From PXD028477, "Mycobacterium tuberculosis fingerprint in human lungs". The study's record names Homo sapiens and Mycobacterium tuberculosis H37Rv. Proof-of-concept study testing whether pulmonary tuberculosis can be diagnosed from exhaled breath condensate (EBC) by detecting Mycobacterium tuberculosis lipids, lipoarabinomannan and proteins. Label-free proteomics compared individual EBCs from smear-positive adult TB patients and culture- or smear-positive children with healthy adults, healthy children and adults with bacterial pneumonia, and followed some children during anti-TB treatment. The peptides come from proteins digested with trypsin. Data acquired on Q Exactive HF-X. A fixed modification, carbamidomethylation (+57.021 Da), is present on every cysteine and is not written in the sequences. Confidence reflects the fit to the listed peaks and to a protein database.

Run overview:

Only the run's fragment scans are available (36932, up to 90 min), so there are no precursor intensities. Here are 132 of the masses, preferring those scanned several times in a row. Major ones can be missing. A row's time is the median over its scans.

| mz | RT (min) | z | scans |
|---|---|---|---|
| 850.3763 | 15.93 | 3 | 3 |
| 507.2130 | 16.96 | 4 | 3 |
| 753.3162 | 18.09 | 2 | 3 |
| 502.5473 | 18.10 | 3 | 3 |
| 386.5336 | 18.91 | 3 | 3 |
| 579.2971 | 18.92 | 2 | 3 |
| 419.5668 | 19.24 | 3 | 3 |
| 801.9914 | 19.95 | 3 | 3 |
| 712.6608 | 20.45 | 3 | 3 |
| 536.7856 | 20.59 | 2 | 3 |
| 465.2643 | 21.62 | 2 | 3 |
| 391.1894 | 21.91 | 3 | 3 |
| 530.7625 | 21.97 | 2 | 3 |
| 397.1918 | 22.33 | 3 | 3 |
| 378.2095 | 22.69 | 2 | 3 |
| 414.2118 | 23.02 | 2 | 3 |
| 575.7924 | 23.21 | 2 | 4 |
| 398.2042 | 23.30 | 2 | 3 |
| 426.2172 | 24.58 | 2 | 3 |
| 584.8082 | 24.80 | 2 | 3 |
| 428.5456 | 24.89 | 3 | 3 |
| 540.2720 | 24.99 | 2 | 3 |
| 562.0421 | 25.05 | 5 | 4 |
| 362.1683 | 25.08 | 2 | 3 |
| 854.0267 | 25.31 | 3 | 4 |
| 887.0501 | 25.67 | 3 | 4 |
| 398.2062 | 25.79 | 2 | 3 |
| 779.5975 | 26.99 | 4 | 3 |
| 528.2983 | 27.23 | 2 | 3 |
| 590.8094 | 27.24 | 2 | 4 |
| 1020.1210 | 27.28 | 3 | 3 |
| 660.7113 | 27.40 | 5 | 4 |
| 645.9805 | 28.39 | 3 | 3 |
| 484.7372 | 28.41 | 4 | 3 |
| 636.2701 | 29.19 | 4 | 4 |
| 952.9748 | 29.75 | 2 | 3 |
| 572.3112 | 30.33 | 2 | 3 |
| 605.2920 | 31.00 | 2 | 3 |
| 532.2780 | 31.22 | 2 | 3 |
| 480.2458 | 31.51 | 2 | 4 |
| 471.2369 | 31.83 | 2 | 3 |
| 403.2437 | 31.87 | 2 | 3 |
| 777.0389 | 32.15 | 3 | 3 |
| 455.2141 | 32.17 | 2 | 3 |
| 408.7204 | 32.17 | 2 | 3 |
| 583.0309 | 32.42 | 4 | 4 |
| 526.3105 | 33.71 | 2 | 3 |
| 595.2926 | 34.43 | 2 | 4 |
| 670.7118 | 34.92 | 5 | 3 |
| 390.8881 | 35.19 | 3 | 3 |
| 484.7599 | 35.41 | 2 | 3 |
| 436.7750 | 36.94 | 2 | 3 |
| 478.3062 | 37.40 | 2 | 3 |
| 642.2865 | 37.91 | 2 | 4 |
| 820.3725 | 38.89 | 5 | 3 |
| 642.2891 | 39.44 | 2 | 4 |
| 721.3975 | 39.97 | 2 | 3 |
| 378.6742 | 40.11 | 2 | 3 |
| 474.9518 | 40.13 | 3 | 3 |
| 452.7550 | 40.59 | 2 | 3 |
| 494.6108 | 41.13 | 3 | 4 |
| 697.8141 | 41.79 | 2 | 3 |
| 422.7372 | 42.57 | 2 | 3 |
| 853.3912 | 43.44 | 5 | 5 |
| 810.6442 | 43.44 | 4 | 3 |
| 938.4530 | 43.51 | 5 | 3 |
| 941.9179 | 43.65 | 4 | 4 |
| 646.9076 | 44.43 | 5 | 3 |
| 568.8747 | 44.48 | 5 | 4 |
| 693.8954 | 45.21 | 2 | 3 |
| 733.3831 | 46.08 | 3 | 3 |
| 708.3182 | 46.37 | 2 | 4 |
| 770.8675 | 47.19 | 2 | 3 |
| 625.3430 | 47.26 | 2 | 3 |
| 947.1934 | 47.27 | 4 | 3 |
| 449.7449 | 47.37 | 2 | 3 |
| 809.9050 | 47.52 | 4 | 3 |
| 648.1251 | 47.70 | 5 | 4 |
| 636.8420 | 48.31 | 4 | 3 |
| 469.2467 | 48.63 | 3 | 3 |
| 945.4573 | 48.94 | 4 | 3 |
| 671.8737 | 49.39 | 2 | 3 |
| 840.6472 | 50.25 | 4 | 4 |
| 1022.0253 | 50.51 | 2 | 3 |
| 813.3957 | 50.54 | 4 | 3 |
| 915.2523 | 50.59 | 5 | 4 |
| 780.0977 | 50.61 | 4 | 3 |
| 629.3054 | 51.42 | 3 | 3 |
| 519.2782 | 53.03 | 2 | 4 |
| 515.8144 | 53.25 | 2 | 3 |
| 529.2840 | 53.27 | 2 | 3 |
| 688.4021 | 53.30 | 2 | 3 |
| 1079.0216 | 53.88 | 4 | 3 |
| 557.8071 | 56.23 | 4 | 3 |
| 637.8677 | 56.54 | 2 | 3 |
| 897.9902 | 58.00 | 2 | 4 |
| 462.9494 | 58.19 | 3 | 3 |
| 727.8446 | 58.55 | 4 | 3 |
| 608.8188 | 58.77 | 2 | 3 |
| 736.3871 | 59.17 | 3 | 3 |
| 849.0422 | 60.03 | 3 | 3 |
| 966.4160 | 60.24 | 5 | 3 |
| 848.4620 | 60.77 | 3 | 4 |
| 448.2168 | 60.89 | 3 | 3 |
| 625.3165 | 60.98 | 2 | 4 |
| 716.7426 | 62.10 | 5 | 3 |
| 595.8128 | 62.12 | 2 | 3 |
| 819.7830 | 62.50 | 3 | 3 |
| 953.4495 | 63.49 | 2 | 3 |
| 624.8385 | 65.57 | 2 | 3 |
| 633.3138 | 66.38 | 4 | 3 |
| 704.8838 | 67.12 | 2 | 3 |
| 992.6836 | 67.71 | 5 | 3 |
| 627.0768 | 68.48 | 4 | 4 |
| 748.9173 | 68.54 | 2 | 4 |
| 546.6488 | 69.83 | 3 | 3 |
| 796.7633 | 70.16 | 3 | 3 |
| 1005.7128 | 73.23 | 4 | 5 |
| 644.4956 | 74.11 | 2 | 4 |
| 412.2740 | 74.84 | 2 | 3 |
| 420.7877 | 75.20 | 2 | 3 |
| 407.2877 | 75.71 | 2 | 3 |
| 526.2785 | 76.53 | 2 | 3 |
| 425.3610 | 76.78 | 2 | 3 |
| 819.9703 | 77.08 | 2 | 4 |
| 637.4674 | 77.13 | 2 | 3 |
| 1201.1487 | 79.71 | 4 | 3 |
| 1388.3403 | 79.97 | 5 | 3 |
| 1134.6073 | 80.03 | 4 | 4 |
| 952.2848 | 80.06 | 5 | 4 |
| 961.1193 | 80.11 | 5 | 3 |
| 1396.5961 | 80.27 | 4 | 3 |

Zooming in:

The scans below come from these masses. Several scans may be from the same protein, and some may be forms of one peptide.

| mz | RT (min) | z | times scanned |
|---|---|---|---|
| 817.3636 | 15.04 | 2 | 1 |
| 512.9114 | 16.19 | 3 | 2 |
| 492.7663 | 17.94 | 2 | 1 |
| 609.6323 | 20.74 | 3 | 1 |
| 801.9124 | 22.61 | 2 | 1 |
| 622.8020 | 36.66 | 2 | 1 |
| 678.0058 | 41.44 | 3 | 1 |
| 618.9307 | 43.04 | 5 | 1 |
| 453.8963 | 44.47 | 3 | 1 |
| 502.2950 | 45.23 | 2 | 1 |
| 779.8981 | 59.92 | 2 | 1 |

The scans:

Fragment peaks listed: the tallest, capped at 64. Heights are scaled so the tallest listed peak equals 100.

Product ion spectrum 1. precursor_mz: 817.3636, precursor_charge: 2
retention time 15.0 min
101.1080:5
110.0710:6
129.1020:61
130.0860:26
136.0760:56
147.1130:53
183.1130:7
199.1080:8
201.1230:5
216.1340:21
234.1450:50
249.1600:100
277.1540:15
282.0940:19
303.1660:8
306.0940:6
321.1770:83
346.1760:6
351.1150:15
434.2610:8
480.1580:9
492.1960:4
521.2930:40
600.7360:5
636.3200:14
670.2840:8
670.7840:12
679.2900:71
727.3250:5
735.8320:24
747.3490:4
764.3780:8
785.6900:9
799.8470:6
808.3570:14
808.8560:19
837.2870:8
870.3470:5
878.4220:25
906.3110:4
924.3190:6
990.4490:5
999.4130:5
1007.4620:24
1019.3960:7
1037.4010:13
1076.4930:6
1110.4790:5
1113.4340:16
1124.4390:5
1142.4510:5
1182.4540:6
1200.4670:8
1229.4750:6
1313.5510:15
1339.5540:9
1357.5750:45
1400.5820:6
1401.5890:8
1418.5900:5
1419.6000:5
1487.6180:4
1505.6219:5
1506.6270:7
Candidate peptides:
1. KSSYMQDSAIDSSSK: about even, 50%
2. KSSYMQDSADISSSK: about even, 40%
The peaks leave doubt about the order of one residue pair.
What each peak is for the leading candidate:
101.1080  a1
129.1020  y1-H2O
130.0860  y1-NH3
136.0760  imm. Y
147.1130  y1
199.1080  b2-NH3
216.1340  b2
234.1450  y2
303.1660  b3
321.1770  y3
636.3200  y6
808.3570  p-H2O++
808.8560  p-NH3++
1313.5510  b12
1400.5820  b13
1401.5890  y13-NH3
1418.5900  y13
1419.6000  y13 isotope
1487.6180  b14
1505.6219  y14
1506.6270  y14 isotope

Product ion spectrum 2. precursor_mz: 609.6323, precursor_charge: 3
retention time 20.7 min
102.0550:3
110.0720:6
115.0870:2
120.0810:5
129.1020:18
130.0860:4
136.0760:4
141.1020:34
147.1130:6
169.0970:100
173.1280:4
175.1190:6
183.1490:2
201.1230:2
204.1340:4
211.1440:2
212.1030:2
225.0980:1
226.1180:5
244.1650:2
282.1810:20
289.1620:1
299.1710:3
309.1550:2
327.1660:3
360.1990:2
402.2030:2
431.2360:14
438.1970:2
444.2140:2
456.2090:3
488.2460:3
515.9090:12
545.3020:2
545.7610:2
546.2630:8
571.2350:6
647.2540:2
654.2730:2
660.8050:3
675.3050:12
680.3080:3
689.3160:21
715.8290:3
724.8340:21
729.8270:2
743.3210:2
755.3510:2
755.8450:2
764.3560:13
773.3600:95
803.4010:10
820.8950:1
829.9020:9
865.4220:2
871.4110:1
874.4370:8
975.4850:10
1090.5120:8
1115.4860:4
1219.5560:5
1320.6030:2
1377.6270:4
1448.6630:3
Candidate peptides:
1. PALPAGTEDTAKEDAANR: almost certain, 99%
What each peak is:
102.0550  imm. E
141.1020  a2
169.0970  b2
175.1190  y1
183.1490  int LP-CO
211.1440  int LP
226.1180  int PAG
282.1810  b3
289.1620  y2
327.1660  int PAGT
360.1990  y3
402.2030  y7++
431.2360  y4
456.2090  int PAGTE
488.2460  y9++
515.9090  y15+++
545.7610  y10++
546.2630  y5
571.2350  int PAGTED
660.8050  y12++
675.3050  y6
680.3080  y13-H2O++
689.3160  y13++
715.8290  y14-H2O++
724.8340  y14++
764.3560  y15-H2O++
773.3600  y15++
803.4010  y7
820.8950  y16-H2O++
829.9020  y16++
865.4220  y17++
874.4370  y8
975.4850  y9
1090.5120  y10
1219.5560  y11
1320.6030  y12
1377.6270  y13
1448.6630  y14

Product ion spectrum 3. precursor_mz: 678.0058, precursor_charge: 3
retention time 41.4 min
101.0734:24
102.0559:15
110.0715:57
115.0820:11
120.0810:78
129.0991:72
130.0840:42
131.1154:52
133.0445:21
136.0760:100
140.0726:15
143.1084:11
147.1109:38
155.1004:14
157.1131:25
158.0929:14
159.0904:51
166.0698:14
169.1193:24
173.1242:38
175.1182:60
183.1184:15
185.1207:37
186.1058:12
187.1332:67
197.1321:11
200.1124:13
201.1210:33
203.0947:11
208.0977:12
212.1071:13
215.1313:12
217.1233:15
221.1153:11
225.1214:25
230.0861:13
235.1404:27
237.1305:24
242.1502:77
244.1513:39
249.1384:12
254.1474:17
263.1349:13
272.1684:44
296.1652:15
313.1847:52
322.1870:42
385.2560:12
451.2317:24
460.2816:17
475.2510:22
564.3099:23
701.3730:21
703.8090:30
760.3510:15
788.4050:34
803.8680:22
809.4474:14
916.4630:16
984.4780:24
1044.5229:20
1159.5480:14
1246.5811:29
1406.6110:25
Candidate peptides:
1. IQALSLCSDQQSHLEFR: almost certain, 99%
What each peak is:
102.0559  imm. E
110.0715  imm. H
120.0810  imm. F
133.0445  imm. C(cam)
158.0929  y1-NH3
175.1182  y1
225.1214  b2-NH3
242.1502  b2
313.1847  b3
322.1870  y2
451.2317  y3
564.3099  y4
701.3730  y5
703.8090  y11++
760.3510  y12++
788.4050  y6
803.8680  y13++
916.4630  y7
1044.5229  y8
1159.5480  y9
1246.5811  y10
1406.6110  y11

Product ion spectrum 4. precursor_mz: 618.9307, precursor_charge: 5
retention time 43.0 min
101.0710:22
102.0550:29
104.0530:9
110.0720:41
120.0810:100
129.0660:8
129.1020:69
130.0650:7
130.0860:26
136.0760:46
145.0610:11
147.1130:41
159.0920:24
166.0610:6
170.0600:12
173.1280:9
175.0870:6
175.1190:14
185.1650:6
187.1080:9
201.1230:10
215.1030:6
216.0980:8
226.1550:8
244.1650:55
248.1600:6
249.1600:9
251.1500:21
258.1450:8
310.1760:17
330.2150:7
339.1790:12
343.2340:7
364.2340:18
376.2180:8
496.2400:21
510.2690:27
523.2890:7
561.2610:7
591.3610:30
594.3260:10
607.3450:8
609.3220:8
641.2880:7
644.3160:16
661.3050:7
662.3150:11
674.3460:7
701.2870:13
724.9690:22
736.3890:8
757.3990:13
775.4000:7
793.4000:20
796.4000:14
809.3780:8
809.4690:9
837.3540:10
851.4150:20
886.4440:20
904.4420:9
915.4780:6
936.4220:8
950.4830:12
Candidate peptides:
1. LHLLNIGGSQDIHVVHFHGQTLLENGNK: highly likely, 90%
What each peak is:
101.0710  imm. Q
102.0550  imm. E
110.0720  imm. H
120.0810  imm. F
129.1020  y1-H2O
130.0860  y1-NH3
147.1130  y1
251.1500  b2
364.2340  b3
561.2610  y5
591.3610  b5
674.3460  y6
796.4000  y22+++
915.4780  y16++

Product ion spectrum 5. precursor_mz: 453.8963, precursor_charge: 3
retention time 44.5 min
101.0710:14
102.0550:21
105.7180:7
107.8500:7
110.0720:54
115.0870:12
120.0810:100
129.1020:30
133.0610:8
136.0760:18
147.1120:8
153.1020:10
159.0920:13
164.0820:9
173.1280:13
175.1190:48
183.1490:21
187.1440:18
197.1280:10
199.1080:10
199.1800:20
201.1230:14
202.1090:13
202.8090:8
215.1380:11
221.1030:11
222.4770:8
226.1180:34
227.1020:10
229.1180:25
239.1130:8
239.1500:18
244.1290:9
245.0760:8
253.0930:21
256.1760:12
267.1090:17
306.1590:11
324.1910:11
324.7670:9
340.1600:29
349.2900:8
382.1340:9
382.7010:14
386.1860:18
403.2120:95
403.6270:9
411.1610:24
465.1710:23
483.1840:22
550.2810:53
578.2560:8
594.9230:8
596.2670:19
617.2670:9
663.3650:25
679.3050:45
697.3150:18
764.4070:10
Candidate peptides:
1. HEDTLTLFPMR: almost certain, 99%
What each peak is:
102.0550  imm. E
110.0720  imm. H
120.0810  imm. F
175.1190  y1
187.1440  int TL-CO
197.1280  int TL-H2O
202.1090  y3++
215.1380  int TL
239.1130  a2
245.0760  int ED
267.1090  b2
306.1590  y2
340.1600  b6-H2O++
382.1340  b3
386.1860  y3-NH3
403.2120  y3
465.1710  b4-H2O
483.1840  b4
550.2810  y4
578.2560  b5-H2O
596.2670  b5
663.3650  y5
679.3050  b6-H2O
697.3150  b6
764.4070  y6

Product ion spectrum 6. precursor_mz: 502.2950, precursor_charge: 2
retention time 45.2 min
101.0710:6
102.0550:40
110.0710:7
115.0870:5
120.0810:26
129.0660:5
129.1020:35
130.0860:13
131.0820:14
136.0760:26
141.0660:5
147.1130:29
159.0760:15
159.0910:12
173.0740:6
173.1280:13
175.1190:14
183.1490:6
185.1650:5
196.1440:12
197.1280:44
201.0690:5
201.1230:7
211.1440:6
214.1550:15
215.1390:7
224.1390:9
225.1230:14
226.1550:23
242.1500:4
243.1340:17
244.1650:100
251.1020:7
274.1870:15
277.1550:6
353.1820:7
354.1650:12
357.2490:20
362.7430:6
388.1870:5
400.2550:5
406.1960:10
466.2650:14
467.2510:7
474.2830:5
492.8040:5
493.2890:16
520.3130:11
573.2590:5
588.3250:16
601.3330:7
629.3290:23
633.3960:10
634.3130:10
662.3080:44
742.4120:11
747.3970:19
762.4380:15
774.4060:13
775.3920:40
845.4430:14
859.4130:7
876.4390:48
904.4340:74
Candidate peptides:
1. QLELYLPK: almost certain, 99%
What each peak is:
101.0710  a1
102.0550  imm. E
129.1020  y1-H2O
130.0860  y1-NH3
136.0760  imm. Y
147.1130  y1
214.1550  a2
224.1390  b2-H2O
225.1230  b2-NH3
226.1550  y2-H2O
242.1500  b2
244.1650  y2
353.1820  b3-H2O
354.1650  b3-NH3
357.2490  y3
388.1870  int ELY-H2O
406.1960  int ELY
466.2650  b4-H2O
467.2510  b4-NH3
493.2890  p-H2O++
520.3130  y4
629.3290  b5-H2O
633.3960  y5
742.4120  b6-H2O
762.4380  y6

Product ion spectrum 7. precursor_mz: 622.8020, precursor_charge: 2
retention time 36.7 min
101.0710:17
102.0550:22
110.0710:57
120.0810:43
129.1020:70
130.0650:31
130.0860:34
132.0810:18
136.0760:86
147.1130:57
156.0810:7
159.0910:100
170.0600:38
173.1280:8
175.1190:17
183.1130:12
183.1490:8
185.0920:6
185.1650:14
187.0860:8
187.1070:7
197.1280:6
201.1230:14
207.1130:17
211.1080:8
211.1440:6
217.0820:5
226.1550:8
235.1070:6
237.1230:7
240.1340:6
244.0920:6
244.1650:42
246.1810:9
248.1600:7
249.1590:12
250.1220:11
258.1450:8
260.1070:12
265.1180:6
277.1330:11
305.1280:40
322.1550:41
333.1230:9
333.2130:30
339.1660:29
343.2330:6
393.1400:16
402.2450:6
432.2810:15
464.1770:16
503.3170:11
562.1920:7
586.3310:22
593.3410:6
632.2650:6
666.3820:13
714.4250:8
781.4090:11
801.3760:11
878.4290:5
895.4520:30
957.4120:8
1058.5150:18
Candidate peptides:
1. WYNDYAVSVK: almost certain, 99%
What each peak is:
129.1020  y1-H2O
130.0860  y1-NH3
136.0760  imm. Y
147.1130  y1
159.0910  imm. W
240.1340  int AVS-H2O
246.1810  y2
258.1450  int AVS
322.1550  a2
333.2130  y3
393.1400  int YND
432.2810  y4
464.1770  int NDYA
503.3170  y5
562.1920  b4-NH3
666.3820  y6
781.4090  y7
878.4290  y8-NH3
895.4520  y8
1058.5150  y9

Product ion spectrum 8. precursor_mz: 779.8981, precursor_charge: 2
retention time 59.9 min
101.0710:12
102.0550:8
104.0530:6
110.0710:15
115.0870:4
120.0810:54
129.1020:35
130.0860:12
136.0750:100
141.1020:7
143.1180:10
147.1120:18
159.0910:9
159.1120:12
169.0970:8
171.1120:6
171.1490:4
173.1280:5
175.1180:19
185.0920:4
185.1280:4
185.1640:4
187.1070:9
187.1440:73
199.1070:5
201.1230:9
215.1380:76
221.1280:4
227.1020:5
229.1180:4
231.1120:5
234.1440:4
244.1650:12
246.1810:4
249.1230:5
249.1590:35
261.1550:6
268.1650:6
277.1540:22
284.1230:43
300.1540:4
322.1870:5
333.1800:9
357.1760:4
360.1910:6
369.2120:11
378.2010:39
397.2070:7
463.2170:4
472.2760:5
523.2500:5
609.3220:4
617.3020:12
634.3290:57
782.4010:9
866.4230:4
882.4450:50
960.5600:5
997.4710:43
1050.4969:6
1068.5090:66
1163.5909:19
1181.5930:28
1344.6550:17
Candidate peptides:
1. TLYLADTFPTNFR: almost certain, 99%
What each peak is:
120.0810  imm. F
136.0750  imm. Y
171.1120  int PT-CO
175.1180  y1
185.1280  int LA
187.1440  a2
199.1070  int PT
215.1380  b2
221.1280  int TF-CO
231.1120  int TF-H2O
249.1230  int TF
249.1590  int LY-CO
277.1540  int LY
300.1540  int LAD
322.1870  y2
360.1910  b3-H2O
378.2010  b3
463.2170  int YLAD
617.3020  y5-NH3
634.3290  y5
882.4450  y7
997.4710  y8
1050.4969  y9-H2O
1068.5090  y9
1163.5909  y10-H2O
1181.5930  y10
1344.6550  y11

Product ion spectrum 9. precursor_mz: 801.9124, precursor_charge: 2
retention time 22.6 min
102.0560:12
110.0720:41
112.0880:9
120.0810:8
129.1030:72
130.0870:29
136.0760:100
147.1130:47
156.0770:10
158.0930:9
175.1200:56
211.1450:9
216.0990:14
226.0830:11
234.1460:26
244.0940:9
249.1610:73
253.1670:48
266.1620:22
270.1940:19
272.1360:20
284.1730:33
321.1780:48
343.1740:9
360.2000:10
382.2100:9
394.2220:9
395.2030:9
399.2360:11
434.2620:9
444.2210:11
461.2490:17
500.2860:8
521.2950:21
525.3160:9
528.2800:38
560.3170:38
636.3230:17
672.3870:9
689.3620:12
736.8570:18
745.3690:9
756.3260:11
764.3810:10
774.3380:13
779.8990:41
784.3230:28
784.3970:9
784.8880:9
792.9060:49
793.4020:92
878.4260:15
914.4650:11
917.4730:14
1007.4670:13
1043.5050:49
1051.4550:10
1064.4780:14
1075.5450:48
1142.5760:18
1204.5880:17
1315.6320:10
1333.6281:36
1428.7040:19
Candidate peptides:
1. IREEGTDLEVTANR: almost certain, 99%
What each peak is:
102.0560  imm. E
112.0880  imm. R-NH3
158.0930  y1-NH3
175.1200  y1
253.1670  b2-NH3
270.1940  b2
272.1360  y2-NH3
343.1740  y3-NH3
360.2000  y3
382.2100  b3-NH3
399.2360  b3
444.2210  y4-NH3
461.2490  y4
500.2860  a4
528.2800  b4
560.3170  y5
689.3620  y6
736.8570  y13-NH3++
745.3690  y13++
792.9060  p-H2O++
793.4020  p-NH3++
914.4650  b8
917.4730  y8
1043.5050  b9
1075.5450  y10
1142.5760  b10
1204.5880  y11
1333.6281  y12
1428.7040  b13

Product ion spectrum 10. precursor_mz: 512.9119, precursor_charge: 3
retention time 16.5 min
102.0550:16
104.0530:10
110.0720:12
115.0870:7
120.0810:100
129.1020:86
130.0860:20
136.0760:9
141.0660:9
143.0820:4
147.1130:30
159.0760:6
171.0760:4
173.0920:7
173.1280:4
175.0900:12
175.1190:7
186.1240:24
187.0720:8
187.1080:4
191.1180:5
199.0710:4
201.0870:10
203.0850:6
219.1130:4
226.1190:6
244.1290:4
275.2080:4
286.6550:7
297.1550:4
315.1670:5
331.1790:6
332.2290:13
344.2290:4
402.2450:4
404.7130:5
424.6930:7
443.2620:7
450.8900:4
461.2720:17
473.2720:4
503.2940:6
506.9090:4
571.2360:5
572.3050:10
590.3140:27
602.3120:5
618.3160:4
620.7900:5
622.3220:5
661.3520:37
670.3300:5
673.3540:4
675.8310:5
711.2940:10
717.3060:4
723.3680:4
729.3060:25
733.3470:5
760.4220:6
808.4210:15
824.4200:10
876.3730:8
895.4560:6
Candidate peptides: no reliable match

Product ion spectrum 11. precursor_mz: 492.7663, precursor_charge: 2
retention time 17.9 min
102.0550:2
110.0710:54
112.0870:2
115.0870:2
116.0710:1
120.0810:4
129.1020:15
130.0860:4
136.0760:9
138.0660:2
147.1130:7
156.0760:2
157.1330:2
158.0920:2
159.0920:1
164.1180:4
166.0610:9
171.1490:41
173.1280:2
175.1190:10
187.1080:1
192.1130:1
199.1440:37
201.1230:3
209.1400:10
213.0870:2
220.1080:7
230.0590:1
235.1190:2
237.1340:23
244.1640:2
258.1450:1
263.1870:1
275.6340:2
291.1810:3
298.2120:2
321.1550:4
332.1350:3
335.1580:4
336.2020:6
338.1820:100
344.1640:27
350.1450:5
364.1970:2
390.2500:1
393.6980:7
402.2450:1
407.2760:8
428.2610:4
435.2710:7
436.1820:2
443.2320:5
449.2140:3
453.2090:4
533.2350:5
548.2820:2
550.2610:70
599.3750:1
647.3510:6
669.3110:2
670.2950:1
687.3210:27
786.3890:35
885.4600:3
Candidate peptides:
1. VVVHPDYR: almost certain, 99%
What each peak is:
110.0710  imm. H
112.0870  imm. R-NH3
136.0760  imm. Y
158.0920  y1-NH3
171.1490  a2
175.1190  y1
199.1440  b2
209.1400  int VH-CO
213.0870  int PD
235.1190  int HP
237.1340  int VH
275.6340  y4++
298.2120  b3
321.1550  y2-NH3
335.1580  y5-H2O++
336.2020  int VVH
338.1820  y2
344.1640  y5++
350.1450  int HPD
393.6980  y6++
407.2760  a4
435.2710  b4
436.1820  y3-NH3
443.2320  y7++
449.2140  int VHPD
453.2090  y3
533.2350  y4-NH3
550.2610  y4
647.3510  b6
669.3110  y5-H2O
670.2950  y5-NH3
687.3210  y5
786.3890  y6
885.4600  y7

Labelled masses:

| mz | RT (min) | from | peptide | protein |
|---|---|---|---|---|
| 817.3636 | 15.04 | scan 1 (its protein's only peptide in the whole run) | KSSYMQDSAIDSSSK (uncertain) | PTPN13, if the peptide is right (rests on one peptide) |
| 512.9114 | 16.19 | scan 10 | unassigned | - |
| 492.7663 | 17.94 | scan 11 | VVVHPDYR | C1RL |
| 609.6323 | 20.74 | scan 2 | PALPAGTEDTAKEDAANR | GSN |
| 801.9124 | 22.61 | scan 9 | IREEGTDLEVTANR | PZP |
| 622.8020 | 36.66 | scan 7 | WYNDYAVSVK | IGHV6-1 |
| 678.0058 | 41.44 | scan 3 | IQALSLCSDQQSHLEFR | PROS1 |
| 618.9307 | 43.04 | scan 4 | LHLLNIGGSQDIHVVHFHGQTLLENGNK | F5 |
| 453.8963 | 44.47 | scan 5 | HEDTLTLFPMR | F5 |
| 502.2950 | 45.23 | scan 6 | QLELYLPK | SERPINA5 |
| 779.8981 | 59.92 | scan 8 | TLYLADTFPTNFR | SERPINA5 |

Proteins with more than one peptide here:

- Scans 4 and 5: 2 peptides of Coagulation factor V (F5, P12259). These scans cover residues 637-647 and 1828-1855 of its 2224 residues.
- Scans 6 and 8: 2 peptides of Plasma serine protease inhibitor (SERPINA5, P05154). These scans cover residues 151-163 and 298-305 of its 406 residues.